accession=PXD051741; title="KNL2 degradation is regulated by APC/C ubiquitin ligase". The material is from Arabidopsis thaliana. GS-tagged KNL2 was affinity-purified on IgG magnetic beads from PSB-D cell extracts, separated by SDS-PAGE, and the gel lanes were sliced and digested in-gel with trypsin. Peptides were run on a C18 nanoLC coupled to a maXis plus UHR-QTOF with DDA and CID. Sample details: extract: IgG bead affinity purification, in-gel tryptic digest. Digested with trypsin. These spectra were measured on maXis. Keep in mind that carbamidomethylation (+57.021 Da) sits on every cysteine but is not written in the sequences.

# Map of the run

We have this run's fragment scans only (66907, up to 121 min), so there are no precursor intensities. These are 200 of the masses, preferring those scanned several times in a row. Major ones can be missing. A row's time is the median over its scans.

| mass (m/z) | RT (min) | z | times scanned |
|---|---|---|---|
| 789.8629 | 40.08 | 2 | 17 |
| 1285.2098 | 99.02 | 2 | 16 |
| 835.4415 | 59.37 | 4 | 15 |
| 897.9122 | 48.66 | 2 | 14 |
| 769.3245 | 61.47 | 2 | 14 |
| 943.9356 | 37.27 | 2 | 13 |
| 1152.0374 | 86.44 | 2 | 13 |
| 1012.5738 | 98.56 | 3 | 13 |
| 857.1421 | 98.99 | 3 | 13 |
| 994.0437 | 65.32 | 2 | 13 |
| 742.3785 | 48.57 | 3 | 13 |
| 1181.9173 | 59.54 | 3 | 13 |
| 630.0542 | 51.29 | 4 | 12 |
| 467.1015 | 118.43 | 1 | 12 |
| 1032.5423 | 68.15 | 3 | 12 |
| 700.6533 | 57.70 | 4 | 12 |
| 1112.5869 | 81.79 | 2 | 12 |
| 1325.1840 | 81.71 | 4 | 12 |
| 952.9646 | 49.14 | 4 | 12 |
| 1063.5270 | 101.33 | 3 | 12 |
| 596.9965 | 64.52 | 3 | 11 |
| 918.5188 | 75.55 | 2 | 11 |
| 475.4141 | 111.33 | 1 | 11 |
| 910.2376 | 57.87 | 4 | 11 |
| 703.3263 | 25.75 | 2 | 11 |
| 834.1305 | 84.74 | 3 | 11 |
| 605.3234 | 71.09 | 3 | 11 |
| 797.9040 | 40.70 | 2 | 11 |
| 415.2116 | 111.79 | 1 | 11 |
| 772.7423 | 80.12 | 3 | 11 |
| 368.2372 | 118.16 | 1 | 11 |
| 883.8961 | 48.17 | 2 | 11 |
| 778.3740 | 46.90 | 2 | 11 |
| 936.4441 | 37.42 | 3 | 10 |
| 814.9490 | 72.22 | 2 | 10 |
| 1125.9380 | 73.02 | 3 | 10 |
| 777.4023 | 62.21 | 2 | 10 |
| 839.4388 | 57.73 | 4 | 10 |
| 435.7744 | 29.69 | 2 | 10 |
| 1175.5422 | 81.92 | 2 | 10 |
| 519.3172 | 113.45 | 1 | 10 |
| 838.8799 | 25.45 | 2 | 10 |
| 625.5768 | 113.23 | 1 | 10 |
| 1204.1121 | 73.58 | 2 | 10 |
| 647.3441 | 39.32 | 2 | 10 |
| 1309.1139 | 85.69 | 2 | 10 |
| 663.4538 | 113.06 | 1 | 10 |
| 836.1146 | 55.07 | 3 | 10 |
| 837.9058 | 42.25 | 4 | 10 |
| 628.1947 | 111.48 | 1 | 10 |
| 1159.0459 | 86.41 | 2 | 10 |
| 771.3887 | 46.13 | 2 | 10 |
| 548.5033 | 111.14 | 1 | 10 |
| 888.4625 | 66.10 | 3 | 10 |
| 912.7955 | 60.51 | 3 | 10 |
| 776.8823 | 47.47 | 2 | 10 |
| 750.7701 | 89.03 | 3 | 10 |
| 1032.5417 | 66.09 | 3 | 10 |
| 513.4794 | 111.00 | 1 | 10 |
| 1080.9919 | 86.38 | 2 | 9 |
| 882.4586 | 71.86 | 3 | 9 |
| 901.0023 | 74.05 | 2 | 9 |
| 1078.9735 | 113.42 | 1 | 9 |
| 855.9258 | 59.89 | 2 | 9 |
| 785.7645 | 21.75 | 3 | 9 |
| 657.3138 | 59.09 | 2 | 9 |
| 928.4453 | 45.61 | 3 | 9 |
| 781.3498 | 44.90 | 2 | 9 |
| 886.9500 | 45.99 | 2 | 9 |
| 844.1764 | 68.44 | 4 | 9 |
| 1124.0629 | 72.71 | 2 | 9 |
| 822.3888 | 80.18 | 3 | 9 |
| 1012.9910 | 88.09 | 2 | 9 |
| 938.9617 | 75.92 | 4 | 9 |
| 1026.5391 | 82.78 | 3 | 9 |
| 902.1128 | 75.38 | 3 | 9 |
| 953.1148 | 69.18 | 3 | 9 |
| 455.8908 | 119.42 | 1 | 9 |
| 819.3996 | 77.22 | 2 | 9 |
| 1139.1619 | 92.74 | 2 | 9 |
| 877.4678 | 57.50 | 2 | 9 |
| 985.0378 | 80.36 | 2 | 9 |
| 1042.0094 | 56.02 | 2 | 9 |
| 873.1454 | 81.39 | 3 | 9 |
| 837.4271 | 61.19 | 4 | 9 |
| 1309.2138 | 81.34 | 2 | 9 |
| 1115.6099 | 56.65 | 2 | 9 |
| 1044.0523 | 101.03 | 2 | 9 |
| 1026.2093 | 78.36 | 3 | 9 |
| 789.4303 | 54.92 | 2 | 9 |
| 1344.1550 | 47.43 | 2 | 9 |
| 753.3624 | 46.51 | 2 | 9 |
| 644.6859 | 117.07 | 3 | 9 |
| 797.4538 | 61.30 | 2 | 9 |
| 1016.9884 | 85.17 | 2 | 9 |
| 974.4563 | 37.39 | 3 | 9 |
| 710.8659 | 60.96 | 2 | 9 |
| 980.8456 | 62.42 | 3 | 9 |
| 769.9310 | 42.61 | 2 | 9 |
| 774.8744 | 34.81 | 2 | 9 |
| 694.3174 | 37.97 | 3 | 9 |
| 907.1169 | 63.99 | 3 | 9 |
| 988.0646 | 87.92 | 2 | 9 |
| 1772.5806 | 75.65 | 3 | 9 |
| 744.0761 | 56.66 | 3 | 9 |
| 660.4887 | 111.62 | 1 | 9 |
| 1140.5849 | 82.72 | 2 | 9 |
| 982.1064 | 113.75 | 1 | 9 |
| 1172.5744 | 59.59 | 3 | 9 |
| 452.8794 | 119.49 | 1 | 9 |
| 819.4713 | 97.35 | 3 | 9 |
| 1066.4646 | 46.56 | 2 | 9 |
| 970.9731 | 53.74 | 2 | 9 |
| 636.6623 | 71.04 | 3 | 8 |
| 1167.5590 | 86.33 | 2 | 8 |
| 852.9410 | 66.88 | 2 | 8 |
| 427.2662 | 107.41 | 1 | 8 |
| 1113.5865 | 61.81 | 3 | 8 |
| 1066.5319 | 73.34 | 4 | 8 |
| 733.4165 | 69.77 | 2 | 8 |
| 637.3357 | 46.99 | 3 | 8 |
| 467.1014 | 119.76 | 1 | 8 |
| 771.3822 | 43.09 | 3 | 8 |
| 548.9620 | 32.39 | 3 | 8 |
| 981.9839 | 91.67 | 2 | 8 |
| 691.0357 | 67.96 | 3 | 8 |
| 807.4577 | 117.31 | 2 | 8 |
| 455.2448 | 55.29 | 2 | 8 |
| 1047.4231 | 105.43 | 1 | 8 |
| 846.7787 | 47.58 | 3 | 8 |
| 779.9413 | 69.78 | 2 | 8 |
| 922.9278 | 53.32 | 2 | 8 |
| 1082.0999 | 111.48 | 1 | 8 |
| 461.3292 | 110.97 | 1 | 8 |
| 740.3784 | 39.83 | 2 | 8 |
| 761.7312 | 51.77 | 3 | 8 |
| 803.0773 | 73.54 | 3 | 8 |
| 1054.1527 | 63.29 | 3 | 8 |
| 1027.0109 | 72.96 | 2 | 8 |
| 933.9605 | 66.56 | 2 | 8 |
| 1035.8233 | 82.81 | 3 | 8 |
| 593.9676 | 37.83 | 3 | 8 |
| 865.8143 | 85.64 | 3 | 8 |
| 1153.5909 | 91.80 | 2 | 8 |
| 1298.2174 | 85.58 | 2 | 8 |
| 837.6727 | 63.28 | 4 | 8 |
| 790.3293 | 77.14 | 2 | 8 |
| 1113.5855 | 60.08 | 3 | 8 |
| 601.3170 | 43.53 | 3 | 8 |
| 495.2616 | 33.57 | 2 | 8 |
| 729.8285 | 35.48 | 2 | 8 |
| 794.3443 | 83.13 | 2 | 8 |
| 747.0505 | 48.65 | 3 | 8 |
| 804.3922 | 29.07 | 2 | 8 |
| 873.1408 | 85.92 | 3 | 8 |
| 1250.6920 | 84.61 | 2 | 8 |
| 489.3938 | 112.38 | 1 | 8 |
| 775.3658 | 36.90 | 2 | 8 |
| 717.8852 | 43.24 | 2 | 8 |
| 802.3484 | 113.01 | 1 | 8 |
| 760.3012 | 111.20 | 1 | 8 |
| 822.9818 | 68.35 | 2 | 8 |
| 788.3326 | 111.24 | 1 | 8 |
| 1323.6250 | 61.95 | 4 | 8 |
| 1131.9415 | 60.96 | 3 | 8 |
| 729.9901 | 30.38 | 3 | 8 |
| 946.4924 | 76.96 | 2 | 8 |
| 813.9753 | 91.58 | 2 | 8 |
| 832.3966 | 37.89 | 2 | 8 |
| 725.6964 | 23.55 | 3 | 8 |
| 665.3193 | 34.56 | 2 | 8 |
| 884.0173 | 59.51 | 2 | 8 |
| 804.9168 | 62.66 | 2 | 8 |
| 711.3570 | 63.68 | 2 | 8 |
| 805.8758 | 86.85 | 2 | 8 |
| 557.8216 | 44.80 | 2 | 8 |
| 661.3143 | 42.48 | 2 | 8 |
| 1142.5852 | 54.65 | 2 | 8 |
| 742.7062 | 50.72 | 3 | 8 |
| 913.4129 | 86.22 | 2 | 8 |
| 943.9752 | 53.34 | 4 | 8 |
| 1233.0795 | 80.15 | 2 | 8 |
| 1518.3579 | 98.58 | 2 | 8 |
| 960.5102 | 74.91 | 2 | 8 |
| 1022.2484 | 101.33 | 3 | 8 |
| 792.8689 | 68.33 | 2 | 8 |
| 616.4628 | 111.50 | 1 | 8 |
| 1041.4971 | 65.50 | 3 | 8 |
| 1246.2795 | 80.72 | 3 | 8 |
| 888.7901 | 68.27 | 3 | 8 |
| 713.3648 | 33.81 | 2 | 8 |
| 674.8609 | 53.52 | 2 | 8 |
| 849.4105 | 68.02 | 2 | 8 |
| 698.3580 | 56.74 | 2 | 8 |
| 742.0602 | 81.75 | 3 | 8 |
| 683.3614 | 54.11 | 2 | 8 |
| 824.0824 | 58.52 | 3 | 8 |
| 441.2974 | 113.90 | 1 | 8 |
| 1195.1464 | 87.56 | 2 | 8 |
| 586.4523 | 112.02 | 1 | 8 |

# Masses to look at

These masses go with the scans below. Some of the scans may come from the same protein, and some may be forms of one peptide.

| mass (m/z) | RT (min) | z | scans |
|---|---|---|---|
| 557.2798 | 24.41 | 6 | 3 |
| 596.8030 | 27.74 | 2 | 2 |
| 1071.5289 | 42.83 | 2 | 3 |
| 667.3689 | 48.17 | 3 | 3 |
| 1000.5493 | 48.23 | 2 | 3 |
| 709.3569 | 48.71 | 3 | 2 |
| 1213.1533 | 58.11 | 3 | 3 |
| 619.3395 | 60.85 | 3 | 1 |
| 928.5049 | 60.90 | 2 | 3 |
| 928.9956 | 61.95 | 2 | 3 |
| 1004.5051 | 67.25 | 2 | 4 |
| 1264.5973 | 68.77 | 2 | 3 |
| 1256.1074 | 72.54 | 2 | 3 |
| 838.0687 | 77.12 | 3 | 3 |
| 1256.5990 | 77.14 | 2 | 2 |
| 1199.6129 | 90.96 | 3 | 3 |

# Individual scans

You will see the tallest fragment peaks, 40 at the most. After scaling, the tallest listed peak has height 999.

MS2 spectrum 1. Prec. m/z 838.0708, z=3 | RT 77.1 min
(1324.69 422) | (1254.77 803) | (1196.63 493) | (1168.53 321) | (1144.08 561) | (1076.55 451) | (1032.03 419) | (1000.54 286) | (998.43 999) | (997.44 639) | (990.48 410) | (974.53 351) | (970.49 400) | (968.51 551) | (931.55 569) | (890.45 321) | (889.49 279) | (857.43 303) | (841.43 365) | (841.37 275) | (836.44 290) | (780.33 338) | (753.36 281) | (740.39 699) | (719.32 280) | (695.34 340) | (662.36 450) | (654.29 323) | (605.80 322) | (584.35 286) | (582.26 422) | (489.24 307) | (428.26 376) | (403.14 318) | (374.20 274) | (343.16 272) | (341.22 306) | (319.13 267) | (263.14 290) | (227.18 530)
Marked peaks: {"y5": 654.29, "y6 +V": 753.36, "y8 +DE": 997.44, "b2 +LL": 227.18, "b3 +N": 341.22, "b7": 740.39, "b9 +FI": 1000.54}
Call: LLNIN[Deamidated]GNFISEEGIDEVNDMFK (prob. 65%); else LLNINGN[Deamidated]FISEEGIDEVNDMFK (prob. 20%)
Too few site-determining ions to place the modification firmly.

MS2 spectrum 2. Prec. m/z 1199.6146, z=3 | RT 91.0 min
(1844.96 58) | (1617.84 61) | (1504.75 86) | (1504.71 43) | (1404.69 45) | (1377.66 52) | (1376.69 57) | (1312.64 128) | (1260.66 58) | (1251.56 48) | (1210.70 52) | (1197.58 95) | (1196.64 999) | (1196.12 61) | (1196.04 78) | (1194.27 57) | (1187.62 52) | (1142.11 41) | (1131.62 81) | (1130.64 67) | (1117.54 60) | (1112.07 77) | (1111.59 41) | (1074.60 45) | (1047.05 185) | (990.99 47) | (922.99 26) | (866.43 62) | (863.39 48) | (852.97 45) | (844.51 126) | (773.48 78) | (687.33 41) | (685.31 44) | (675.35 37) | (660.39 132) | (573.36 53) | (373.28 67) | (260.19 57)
Marked peaks: {"y2 +LK": 260.19, "y3 +L": 373.28, "y5 +EA": 573.36, "y6 +S": 660.39, "y7 +L": 773.48, "y8 +A": 844.51, "y10 +TE": 1074.60, "y11 +G": 1131.62, "y12 +E": 1260.66, "y14 +ED": 1504.75, "y15 +L": 1617.84, "y16^2 +N": 866.43, "y17 +L": 1844.96, "y17^2": 922.99, "b18^2": 1047.05, "b19^2 +E": 1111.59, "b23^2": 1312.64}
Call: TLSVLTHLTEIYMSYLNLEDEGTEALSEALLK (prob. 90%)

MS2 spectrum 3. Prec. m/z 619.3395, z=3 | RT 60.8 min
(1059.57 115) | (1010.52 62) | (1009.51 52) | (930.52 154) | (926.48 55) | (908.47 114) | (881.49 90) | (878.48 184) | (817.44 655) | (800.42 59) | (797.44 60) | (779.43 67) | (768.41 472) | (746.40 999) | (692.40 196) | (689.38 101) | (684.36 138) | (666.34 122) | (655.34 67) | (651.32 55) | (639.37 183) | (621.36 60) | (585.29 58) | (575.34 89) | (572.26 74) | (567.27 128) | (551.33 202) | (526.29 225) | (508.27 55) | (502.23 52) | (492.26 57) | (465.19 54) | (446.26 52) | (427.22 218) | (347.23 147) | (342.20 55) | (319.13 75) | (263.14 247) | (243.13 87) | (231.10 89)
Marked peaks: {"y3 +TVK": 347.23, "y5 +DI": 575.34, "y6 +N": 689.38, "y7 +G": 746.40, "y8 +A": 817.44, "y9 +L": 930.52, "y10 +E": 1059.57, "b6": 585.29, "b7 +V": 684.36, "b8 +L": 797.44, "b9 +E": 926.48, "y8-NH3": 800.42, "b6-H2O": 567.27, "b7-H2O": 666.34, "b8-H2O": 779.43, "b9-H2O": 908.47, "internal LE": 243.13, "internal LEV": 342.20, "internal PSLE": 427.22, "internal PSLEV": 526.29, "internal PSLEVL": 639.37}
Call: SAPSLEVLELAGNDITVK (prob. 99%)

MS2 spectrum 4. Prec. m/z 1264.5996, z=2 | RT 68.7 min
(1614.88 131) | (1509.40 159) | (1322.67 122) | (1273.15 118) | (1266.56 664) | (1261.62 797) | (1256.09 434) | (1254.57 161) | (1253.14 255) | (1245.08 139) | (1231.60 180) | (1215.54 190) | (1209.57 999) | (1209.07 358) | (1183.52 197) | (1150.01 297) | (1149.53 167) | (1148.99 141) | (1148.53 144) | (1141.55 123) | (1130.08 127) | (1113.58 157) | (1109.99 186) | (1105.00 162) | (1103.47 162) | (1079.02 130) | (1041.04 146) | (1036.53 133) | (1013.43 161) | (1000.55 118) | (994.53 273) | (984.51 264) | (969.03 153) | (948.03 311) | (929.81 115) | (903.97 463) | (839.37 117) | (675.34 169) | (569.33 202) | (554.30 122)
Marked peaks: {"y8": 1013.43, "y10 +GI": 1183.52, "b5": 569.33, "b9": 1000.55, "p-NH3^2": 1256.09}
Call: LLNIN[Deamidated]GNFISEEGIDEVNDM[Oxidation]FK (prob. 45%); else LLN[Deamidated]INGNFISEEGIDEVNDM[Oxidation]FK (prob. 5%)
Too few site-determining ions to place the modification firmly.

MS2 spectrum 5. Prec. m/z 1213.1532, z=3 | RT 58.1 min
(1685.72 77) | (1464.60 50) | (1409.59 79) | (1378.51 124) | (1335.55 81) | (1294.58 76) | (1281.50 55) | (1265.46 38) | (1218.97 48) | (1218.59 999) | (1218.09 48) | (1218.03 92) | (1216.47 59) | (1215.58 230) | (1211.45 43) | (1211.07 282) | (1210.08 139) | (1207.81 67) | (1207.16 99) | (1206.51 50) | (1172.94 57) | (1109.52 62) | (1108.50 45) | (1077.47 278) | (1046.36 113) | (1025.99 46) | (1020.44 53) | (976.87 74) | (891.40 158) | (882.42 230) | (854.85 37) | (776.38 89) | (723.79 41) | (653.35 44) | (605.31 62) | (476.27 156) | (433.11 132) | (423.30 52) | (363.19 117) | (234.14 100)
Marked peaks: {"y2 +SK": 234.14, "y3 +E": 363.19, "y4 +L": 476.27, "y5 +E": 605.31, "y7 +GN": 776.38, "y8 +D": 891.40, "y9 +E": 1020.44, "y10 +G": 1077.47, "y11 +E": 1206.51, "y12 +E": 1335.55, "y13 +E": 1464.60, "y15^2 +DE": 854.85, "y17^2 +DE": 976.87, "y22^2": 1265.46, "y24^2 +PE": 1378.51, "b4": 423.30, "b6 +DD": 653.35, "b8 +ND": 882.42, "b10 +PE": 1108.50, "b12 +GE": 1294.58, "b13 +D": 1409.59, "b15 +FE": 1685.72, "y13-H2O^2": 723.79, "p-H2O^3": 1207.16}
Call: LVPLDDNDPEGEDFEDEDEEEEGEDGNELESK (prob. 99%)

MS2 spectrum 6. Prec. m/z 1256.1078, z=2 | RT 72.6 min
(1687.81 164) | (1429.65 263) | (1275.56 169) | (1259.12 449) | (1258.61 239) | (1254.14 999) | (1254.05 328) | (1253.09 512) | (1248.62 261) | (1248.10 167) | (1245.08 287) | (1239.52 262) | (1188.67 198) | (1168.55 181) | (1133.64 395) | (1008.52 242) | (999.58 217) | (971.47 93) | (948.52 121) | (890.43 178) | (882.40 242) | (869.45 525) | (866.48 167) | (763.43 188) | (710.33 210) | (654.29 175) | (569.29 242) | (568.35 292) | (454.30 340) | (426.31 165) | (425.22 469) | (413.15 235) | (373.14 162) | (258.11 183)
Marked peaks: {"y3 +MFK": 425.22, "y5 +ND": 654.29, "y7 +EV": 882.40, "b4": 454.30, "b5 +N": 568.35, "b9": 999.58, "b8-NH3": 869.45, "a4": 426.31}
Call: LLNINGNFISEEGIDEVNDMFK (prob. 90%)

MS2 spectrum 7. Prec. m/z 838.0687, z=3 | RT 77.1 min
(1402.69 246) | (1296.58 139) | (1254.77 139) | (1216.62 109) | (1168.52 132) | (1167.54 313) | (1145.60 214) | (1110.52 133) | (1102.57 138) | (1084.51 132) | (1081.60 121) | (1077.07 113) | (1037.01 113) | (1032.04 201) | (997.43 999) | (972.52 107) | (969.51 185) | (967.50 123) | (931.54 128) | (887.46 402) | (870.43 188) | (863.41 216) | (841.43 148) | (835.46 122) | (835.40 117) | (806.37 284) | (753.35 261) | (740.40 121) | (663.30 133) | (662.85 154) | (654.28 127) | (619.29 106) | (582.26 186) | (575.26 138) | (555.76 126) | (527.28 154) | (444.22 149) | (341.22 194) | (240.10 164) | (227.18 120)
Marked peaks: {"y8": 997.43, "y9 +I": 1110.52, "y9^2": 555.76, "y10 +G": 1167.54, "y11 +E": 1296.58, "b2 +LL": 227.18, "b3 +N": 341.22, "b7": 740.40, "b8 +F": 887.46, "b11 +ISE": 1216.62, "b13 +EG": 1402.69, "b8-NH3": 870.43}
Call: LLNIN[Deamidated]GNFISEEGIDEVNDMFK (prob. 80%); else LLNINGN[Deamidated]FISEEGIDEVNDMFK (prob. 5%)
Too few site-determining ions to place the modification firmly.

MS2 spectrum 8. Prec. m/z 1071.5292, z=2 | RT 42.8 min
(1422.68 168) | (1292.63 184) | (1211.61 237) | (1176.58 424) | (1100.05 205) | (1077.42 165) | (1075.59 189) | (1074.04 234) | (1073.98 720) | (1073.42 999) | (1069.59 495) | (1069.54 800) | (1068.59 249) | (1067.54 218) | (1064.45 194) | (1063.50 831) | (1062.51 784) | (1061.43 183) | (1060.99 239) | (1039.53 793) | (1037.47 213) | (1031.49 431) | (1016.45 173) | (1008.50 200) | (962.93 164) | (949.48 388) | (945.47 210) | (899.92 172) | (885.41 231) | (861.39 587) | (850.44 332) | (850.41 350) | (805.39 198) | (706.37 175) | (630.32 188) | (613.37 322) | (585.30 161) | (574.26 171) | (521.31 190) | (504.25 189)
Marked peaks: {"y7": 850.44, "b8": 850.41, "b9 +V": 949.48, "b12 +EVD": 1292.63, "p-CH4SO^2": 1039.53, "p-H2O^2": 1062.51}
Call: AVEGHDQLVEVDLSTNM[Oxidation]IR (prob. 60%)

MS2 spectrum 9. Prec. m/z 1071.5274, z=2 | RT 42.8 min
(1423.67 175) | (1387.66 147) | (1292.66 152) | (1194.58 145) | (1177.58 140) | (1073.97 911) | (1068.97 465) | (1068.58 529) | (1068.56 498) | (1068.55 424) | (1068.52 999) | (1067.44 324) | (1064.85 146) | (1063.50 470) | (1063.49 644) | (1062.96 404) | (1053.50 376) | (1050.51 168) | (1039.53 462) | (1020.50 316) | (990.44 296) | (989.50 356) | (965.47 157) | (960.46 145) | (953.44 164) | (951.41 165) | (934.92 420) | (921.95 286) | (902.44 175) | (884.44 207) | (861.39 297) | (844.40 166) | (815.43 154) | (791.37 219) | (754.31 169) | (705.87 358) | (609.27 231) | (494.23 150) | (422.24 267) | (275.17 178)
Marked peaks: {"y8": 965.47, "y11 +VEV": 1292.66, "y16^2": 921.95, "b5": 494.23, "b6 +D": 609.27, "b11": 1177.58, "y15-H2O^2": 884.44, "b13-H2O": 1387.66}
Call: AVEGHDQLVEVDLSTNM[Oxidation]IR (prob. 90%)

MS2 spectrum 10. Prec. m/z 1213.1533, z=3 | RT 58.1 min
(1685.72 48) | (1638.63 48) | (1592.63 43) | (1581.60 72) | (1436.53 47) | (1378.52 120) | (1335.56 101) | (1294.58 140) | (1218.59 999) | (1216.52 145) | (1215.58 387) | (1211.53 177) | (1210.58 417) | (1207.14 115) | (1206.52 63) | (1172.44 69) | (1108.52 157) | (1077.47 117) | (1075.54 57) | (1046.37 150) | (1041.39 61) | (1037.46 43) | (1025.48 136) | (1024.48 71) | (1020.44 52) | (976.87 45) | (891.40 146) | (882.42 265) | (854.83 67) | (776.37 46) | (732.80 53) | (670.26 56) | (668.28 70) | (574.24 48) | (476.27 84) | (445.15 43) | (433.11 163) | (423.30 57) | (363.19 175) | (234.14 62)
The same precursor as scan 5 and at about the same time. Recurring here: that scan's y8, y9, y10, y11, y12, y15^2, y17^2 and y24^2.
Marked peaks: {"y2 +SK": 234.14, "y3 +E": 363.19, "y4 +L": 476.27, "y7 +GNE": 776.37, "y8 +D": 891.40, "y9 +E": 1020.44, "y10 +G": 1077.47, "y11 +E": 1206.52, "y12 +E": 1335.56, "y12^2": 668.28, "y13^2 +E": 732.80, "y15^2 +DE": 854.83, "y17^2 +DE": 976.87, "y18^2 +E": 1041.39, "y20^2 +DF": 1172.44, "y24^2": 1378.52, "b4": 423.30, "b8": 882.42, "b10 +PE": 1108.52, "b12 +GE": 1294.58, "b15 +DFE": 1685.72, "p-H2O^3": 1207.14, "internal EEEG": 445.15, "internal PLDDND": 670.26}
Call: LVPLDDNDPEGEDFEDEDEEEEGEDGNELESK (prob. 99%)

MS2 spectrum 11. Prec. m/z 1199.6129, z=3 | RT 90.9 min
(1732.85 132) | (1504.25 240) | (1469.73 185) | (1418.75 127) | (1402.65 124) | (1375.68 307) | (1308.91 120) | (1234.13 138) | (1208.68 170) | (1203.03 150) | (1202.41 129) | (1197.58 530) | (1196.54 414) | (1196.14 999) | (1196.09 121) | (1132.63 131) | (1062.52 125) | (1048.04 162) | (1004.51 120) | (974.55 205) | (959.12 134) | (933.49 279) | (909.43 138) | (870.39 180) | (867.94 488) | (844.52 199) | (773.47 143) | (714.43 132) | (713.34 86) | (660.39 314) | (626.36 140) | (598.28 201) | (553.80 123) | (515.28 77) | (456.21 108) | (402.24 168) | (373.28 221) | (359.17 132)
Same precursor as scan 2 and at about the same time. Shared peaks include that scan's y3, y6, y7 and y8.
Marked peaks: {"y3 +LLK": 373.28, "y6 +SEA": 660.39, "y7 +L": 773.47, "y8 +A": 844.52, "y13": 1375.68, "y18^2": 1004.51, "y19^2 +S": 1048.04, "b11": 1208.68, "b16^2": 933.49, "b15-H2O^2": 867.94, "b27-NH3^2": 1504.25}
Call: TLSVLTHLTEIYMSYLNLEDEGTEALSEALLK (prob. 90%)

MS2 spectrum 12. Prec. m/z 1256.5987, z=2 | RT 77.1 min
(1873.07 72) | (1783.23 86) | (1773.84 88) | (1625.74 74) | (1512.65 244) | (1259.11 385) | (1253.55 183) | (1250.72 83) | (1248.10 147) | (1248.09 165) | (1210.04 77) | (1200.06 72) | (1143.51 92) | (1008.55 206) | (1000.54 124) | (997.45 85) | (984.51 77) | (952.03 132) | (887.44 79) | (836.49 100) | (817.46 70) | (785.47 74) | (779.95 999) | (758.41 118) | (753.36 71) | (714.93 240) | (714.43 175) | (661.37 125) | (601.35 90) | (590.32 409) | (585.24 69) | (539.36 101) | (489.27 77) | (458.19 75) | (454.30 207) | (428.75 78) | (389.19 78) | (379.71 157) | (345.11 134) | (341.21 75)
Marked peaks: {"y6": 753.36, "y8 +DE": 997.45, "y13": 1512.65, "y14 +I": 1625.74, "y20^2": 1143.51, "y21^2 +L": 1200.06, "b3 +LLN": 341.21, "b4 +I": 454.30, "b9": 1000.54, "p-NH3^2": 1248.09}
Call: LLNIN[Deamidated]GNFISEEGIDEVNDMFK (prob. 70%); else LLNINGN[Deamidated]FISEEGIDEVNDMFK (prob. 15%)
Too few site-determining ions to place the modification firmly.

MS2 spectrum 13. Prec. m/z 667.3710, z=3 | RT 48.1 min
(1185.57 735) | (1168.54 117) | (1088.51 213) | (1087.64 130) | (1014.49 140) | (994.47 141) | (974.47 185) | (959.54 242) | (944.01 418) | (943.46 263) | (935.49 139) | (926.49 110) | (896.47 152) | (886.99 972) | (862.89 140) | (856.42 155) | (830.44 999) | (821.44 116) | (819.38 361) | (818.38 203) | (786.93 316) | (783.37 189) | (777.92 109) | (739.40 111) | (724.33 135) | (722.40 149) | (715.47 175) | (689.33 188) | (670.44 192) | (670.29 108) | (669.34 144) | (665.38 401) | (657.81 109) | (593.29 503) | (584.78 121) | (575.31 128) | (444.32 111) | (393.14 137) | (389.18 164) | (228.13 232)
Marked peaks: {"y4": 444.32, "y7 +GTI": 715.47, "y9 +DE": 959.54, "y10 +K": 1087.64, "y14^2": 786.93, "y15^2 +S": 830.44, "y16^2 +L": 886.99, "y17^2 +N": 944.01, "b2 +LN": 228.13, "y14-H2O^2": 777.92, "y15-H2O^2": 821.44, "y17-NH3^2": 935.49}
Call: LNLSENELKDEGTILIAK (prob. 99%)

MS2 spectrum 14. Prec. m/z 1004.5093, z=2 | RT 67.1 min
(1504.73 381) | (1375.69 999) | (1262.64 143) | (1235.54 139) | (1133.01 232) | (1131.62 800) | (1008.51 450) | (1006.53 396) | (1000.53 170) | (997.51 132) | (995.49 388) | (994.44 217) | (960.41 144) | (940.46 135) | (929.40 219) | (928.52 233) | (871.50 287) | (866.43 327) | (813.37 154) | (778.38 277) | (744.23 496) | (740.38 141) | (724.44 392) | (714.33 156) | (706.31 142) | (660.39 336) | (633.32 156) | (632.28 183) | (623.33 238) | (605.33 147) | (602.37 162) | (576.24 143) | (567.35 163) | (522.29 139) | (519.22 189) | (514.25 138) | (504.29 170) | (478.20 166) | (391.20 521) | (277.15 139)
Compared with scan 2, this peptide measures about 1588.82 Da lighter. Recurring here: scan 2's y6, y11, y14 and y16^2.
Marked peaks: {"y6": 660.39, "y11": 1131.62, "y13 +DE": 1375.69, "y14 +E": 1504.73, "y16^2 +NL": 866.43, "b2 +YL": 277.15, "b3 +N": 391.20, "b5 +LE": 633.32, "b11": 1235.54, "a5": 605.33}
Call: YLNLEDEGTEALSEALLK (prob. 90%)

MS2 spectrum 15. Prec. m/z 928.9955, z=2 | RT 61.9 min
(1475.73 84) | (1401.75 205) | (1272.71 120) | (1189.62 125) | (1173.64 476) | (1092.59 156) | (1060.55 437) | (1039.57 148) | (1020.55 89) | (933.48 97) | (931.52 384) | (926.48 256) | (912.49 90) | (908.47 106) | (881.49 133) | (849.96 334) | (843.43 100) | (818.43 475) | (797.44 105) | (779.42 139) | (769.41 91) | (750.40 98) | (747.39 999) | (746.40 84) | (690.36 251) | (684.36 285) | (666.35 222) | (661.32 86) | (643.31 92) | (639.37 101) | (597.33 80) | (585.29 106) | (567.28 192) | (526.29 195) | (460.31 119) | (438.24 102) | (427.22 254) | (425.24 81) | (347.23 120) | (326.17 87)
Compared with scan 3, the neutral mass is about 0.98 Da heavier. Shared peaks include that scan's b6, b7, b8, b9 and y3. Shifted by that mass: that scan's y6 to 690.36, y7 to 747.39, y8 to 818.43, y9 to 931.52, y10 to 1060.55.
Marked peaks: {"y3 +TVK": 347.23, "y4 +I": 460.31, "y6 +N[Deamidated]D": 690.36, "y7 +G": 747.39, "y8 +A": 818.43, "y9 +L": 931.52, "y10 +E": 1060.55, "y11 +L": 1173.64, "y12 +V": 1272.71, "y13 +E": 1401.75, "y16^2 +PSL": 849.96, "b6": 585.29, "b7 +V": 684.36, "b8 +L": 797.44, "b9 +E": 926.48, "b10 +L": 1039.57, "b5-H2O": 438.24, "b6-H2O": 567.28, "b7-H2O": 666.35, "b8-H2O": 779.42, "b9-H2O": 908.47, "b11-H2O": 1092.59, "internal PSLE": 427.22, "internal PSLEV": 526.29, "internal PSLEVL": 639.37}
Call: SAPSLEVLELAGN[Deamidated]DITVK (prob. 95%)

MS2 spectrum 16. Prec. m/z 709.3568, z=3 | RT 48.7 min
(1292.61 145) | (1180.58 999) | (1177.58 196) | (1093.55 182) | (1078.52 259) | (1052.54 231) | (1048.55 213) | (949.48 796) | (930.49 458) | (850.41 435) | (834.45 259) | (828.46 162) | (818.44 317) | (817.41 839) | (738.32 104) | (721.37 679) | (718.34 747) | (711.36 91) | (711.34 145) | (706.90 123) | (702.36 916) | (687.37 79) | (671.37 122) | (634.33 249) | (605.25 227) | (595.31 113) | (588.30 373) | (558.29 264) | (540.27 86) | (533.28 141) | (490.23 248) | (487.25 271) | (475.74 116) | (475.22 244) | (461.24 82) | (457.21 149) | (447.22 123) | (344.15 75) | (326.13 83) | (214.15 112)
Marked peaks: {"y4": 533.28, "y5 +T": 634.33, "y6 +S": 721.37, "y7 +L": 834.45, "y9 +VD": 1048.55, "b8": 850.41, "b9 +V": 949.48, "b10 +E": 1078.52, "b11 +V": 1177.58, "b12 +D": 1292.61, "internal EVD-H2O": 326.13, "internal EVD": 344.15}
Call: AVEGHDQLVEVDLSTNMIR (prob. 90%)
Probable second peptide in the scan: FSQSFFLAPQDK, charge 2, m/z 707.85; its peaks: y4 487.25, y5 558.29, y6 671.37, y7 818.44, y9 1052.54

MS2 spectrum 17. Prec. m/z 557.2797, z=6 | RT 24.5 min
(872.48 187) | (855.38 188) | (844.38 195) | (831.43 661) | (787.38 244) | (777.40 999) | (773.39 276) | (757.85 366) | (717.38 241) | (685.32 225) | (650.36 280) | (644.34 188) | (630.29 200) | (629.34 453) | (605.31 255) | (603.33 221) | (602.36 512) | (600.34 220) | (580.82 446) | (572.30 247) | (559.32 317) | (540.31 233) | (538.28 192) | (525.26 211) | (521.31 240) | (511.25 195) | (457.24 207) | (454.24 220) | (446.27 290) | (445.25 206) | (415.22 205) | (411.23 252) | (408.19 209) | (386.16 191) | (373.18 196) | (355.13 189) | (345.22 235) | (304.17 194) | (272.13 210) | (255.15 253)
Marked peaks: none made
Call: unassigned

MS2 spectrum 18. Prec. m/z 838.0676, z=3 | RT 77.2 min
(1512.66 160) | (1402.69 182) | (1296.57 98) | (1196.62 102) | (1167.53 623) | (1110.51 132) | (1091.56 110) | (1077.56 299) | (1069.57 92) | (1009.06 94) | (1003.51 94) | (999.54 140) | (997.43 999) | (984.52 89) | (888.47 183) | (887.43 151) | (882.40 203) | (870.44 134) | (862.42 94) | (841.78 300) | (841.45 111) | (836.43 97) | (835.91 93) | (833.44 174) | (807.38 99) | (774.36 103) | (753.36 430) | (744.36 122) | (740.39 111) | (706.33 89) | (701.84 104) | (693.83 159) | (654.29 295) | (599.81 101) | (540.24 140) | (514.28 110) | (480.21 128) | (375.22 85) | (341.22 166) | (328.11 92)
Marked peaks: {"y4": 540.24, "y5 +N": 654.29, "y6 +V": 753.36, "y7 +E": 882.40, "y8 +D": 997.43, "y9 +I": 1110.51, "y10 +G": 1167.53, "y11 +E": 1296.57, "y13 +SE": 1512.66, "b3 +LLN": 341.22, "b7": 740.39, "b13": 1402.69, "b8-NH3": 870.44, "b10-H2O": 1069.57}
Call: LLNIN[Deamidated]GNFISEEGIDEVNDMFK (prob. 80%); else LLNINGN[Deamidated]FISEEGIDEVNDMFK (prob. 5%)

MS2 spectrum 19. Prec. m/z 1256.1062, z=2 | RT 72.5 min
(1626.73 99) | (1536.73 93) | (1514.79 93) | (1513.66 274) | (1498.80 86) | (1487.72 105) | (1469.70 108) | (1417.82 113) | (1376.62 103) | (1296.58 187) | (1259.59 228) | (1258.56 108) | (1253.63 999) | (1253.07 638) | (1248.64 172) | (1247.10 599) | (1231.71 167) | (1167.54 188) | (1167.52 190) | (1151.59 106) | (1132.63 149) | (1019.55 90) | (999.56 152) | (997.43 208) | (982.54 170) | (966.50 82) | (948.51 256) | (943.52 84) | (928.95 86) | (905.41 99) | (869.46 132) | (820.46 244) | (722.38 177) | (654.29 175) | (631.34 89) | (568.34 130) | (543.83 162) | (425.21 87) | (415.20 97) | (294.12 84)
Same precursor as scan 6 and at about the same time. The peaks in common include scan 6's b5, b9 and y5.
Marked peaks: {"y5": 654.29, "y8 +DEV": 997.43, "y10 +GI": 1167.54, "y11 +E": 1296.58, "b5": 568.34, "b9": 999.56, "b14": 1514.79, "b7-NH3": 722.38, "b8-NH3": 869.46, "b9-NH3": 982.54, "p-H2O^2": 1247.10}
Call: LLNINGNFISEEGIDEVNDMFK (prob. 90%)

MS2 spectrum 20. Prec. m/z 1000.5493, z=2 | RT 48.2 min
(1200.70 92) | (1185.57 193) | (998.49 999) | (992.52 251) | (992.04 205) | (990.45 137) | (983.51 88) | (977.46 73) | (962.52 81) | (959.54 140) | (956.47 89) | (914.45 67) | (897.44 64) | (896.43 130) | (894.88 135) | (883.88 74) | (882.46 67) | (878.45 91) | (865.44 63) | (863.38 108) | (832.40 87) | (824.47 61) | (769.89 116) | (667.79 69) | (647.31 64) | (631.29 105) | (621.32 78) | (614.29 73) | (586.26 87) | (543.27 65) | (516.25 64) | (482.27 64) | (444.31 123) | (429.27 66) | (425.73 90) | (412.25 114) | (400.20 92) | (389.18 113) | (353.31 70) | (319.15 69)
Marked peaks: {"y4": 444.31, "y9": 959.54, "y11 +LK": 1200.70, "b8-NH3": 896.43, "b14-H2O^2": 769.89, "p-NH3^2": 992.04}
Call: LNLSENELKDEGTILIAK (prob. 60%)

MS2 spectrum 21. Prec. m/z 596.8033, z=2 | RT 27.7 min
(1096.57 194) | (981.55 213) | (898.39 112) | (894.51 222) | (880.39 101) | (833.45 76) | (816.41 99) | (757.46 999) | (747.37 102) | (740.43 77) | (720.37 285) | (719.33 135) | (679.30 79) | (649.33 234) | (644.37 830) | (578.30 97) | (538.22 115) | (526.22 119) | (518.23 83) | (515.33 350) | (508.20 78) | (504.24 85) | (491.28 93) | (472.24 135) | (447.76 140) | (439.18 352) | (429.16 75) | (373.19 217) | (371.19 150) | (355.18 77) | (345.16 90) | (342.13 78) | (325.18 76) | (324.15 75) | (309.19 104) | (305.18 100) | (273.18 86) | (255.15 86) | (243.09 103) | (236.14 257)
Marked peaks: {"y3 +ASK": 305.18, "y5 +CI": 578.30, "y6 +A": 649.33, "y7 +A": 720.37, "y8 +L": 833.45}
Call: STGNLAACIASK (prob. 90%)

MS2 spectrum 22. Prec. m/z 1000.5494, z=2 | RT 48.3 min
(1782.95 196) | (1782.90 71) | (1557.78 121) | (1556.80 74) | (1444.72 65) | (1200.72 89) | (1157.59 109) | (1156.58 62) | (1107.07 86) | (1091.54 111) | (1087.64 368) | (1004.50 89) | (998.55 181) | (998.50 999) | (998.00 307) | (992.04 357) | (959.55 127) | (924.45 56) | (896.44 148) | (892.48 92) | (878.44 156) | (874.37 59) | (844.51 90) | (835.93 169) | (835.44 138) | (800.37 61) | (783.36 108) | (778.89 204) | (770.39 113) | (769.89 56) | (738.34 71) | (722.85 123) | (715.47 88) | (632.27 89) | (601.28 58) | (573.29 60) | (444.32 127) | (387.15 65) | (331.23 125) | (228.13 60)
The same neutral mass as scan 13, at another charge and at about the same time. Shared peaks include that scan's b2, y4, y7, y9 and y10.
Marked peaks: {"y3 +IAK": 331.23, "y4 +L": 444.32, "y7 +GTI": 715.47, "y8 +E": 844.51, "y9 +D": 959.55, "y10 +K": 1087.64, "y11 +L": 1200.72, "b2 +LN": 228.13, "b7": 800.37, "b10 +LKD": 1156.58, "b14": 1556.80, "b14^2": 778.89, "b15^2 +L": 835.44, "b16 +I": 1782.95, "b7-NH3": 783.36, "b8-NH3": 896.44, "b14-H2O^2": 769.89, "p-NH3^2": 992.04, "b15^2 13C": 835.93}
Call: LNLSENELKDEGTILIAK (prob. 99%)

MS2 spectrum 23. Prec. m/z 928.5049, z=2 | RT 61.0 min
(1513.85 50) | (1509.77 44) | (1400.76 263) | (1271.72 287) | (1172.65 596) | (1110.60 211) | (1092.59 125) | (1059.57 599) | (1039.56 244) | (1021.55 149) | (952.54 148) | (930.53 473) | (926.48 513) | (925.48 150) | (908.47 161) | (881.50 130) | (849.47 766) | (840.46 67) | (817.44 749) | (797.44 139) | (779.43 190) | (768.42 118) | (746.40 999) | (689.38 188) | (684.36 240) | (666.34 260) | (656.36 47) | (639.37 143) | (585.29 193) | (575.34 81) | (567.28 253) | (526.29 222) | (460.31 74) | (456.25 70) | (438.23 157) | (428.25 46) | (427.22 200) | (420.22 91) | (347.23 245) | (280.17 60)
Same neutral mass as scan 3, at another charge and at about the same time. Recurring here: scan 3's b9, y3, y5, y6, y7, y8, y9 and y10.
Marked peaks: {"y3 +TVK": 347.23, "y4 +I": 460.31, "y5 +D": 575.34, "y6 +N": 689.38, "y7 +G": 746.40, "y8 +A": 817.44, "y9 +L": 930.53, "y10 +E": 1059.57, "y11 +L": 1172.65, "y12 +V": 1271.72, "y13 +E": 1400.76, "y14 +L": 1513.85, "y16^2 +PS": 849.47, "b5": 456.25, "b6 +E": 585.29, "b7 +V": 684.36, "b8 +L": 797.44, "b9 +E": 926.48, "b10 +L": 1039.56, "b11 +A": 1110.60, "b15": 1509.77, "y16-H2O^2": 840.46, "b5-H2O": 438.23, "b6-H2O": 567.28, "b7-H2O": 666.34, "b8-H2O": 779.43, "b9-H2O": 908.47, "b10-H2O": 1021.55, "b11-H2O": 1092.59, "a5": 428.25, "a7": 656.36, "internal PSLE": 427.22, "internal PSLEV": 526.29, "internal PSLEVL": 639.37}
Call: SAPSLEVLELAGNDITVK (prob. 99%)

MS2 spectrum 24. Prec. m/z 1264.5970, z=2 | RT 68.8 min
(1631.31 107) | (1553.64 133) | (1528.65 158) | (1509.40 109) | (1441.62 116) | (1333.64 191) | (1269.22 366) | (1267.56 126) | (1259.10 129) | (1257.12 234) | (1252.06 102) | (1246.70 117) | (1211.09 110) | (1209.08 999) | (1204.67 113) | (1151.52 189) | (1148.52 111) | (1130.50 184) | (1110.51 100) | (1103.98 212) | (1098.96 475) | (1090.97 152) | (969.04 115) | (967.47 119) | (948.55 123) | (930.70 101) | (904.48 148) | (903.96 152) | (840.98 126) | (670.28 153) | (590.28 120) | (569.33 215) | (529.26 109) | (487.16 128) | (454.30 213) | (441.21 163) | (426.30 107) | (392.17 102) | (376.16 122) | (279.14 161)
Marked peaks: {"y3 +M[Oxidation]FK": 441.21, "y12": 1441.62, "y13 +S": 1528.65, "y20^2": 1151.52, "b4": 454.30, "b5 +N[Deamidated]": 569.33}
Call: LLNIN[Deamidated]GNFISEEGIDEVNDM[Oxidation]FK (prob. 75%)

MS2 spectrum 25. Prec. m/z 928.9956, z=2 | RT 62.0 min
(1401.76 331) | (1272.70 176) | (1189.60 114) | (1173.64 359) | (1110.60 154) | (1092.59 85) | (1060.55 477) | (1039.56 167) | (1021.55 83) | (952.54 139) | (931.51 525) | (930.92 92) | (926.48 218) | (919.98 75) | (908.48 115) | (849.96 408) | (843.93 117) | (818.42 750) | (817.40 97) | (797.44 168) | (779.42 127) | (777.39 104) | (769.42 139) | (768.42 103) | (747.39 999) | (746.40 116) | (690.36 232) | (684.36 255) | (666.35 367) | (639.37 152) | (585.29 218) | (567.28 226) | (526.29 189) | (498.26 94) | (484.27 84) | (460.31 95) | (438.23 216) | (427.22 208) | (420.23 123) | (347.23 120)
The same precursor as scan 15 and at about the same time. Shared peaks include that scan's y7, y8, y9, y10, y11, y12, y13 and y16^2.
Marked peaks: {"y3 +TVK": 347.23, "y4 +I": 460.31, "y6 +N[Deamidated]D": 690.36, "y7 +G": 747.39, "y8 +A": 818.42, "y9 +L": 931.51, "y10 +E": 1060.55, "y11 +L": 1173.64, "y12 +V": 1272.70, "y13 +E": 1401.76, "y16^2 +PSL": 849.96, "b6": 585.29, "b7 +V": 684.36, "b8 +L": 797.44, "b9 +E": 926.48, "b10 +L": 1039.56, "b11 +A": 1110.60, "b5-H2O": 438.23, "b6-H2O": 567.28, "b7-H2O": 666.35, "b8-H2O": 779.42, "b9-H2O": 908.48, "b10-H2O": 1021.55, "b11-H2O": 1092.59, "p-H2O^2": 919.98, "internal PSLE": 427.22, "internal PSLEV": 526.29, "internal PSLEVL": 639.37}
Call: SAPSLEVLELAGN[Deamidated]DITVK (prob. 95%)

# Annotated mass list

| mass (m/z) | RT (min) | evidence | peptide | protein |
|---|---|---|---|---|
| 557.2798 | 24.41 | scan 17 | no label | - |
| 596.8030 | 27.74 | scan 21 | STGNLAACIASK | RANGAP1 |
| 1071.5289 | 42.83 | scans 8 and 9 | AVEGHDQLVEVDLSTNM[Oxidation]IR | RANGAP1 |
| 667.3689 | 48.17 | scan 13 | LNLSENELKDEGTILIAK | RANGAP1 |
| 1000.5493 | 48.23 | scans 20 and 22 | LNLSENELKDEGTILIAK | RANGAP1 |
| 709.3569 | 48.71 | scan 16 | AVEGHDQLVEVDLSTNMIR | RANGAP1 |
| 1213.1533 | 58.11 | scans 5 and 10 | LVPLDDNDPEGEDFEDEDEEEEGEDGNELESK | RANGAP1 |
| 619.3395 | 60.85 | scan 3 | SAPSLEVLELAGNDITVK | RANGAP1 |
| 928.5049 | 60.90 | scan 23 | SAPSLEVLELAGNDITVK | RANGAP1 |
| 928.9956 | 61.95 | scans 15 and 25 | SAPSLEVLELAGN[Deamidated]DITVK | RANGAP1 |
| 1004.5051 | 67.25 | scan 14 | YLNLEDEGTEALSEALLK | RANGAP1 |
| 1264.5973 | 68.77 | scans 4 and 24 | LLNIN[Deamidated]GNFISEEGIDEVNDM[Oxidation]FK (uncertain) | RANGAP1, if the peptide is right |
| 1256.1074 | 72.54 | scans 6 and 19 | LLNINGNFISEEGIDEVNDMFK | RANGAP1 |
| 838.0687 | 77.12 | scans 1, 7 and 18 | LLNIN[Deamidated]GNFISEEGIDEVNDMFK (uncertain) | RANGAP1 |
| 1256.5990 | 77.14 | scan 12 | LLNIN[Deamidated]GNFISEEGIDEVNDMFK (site uncertain) | RANGAP1 |
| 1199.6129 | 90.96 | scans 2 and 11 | TLSVLTHLTEIYMSYLNLEDEGTEALSEALLK | RANGAP1 |

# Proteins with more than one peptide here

- Scans 1, 2, 3, 5, 6, 7, 9, 10, 11, 12, 13, 14, 15, 16, 18, 19, 21, 22, 23 and 25: 8 peptides of RAN GTPase-activating protein 1 (RANGAP1, Q9LE82). These scans cover residues 344-405, 411-447, 466-487 and 493-524 of its 535 residues. Scans 4, 8, 20 and 24 may belong here too.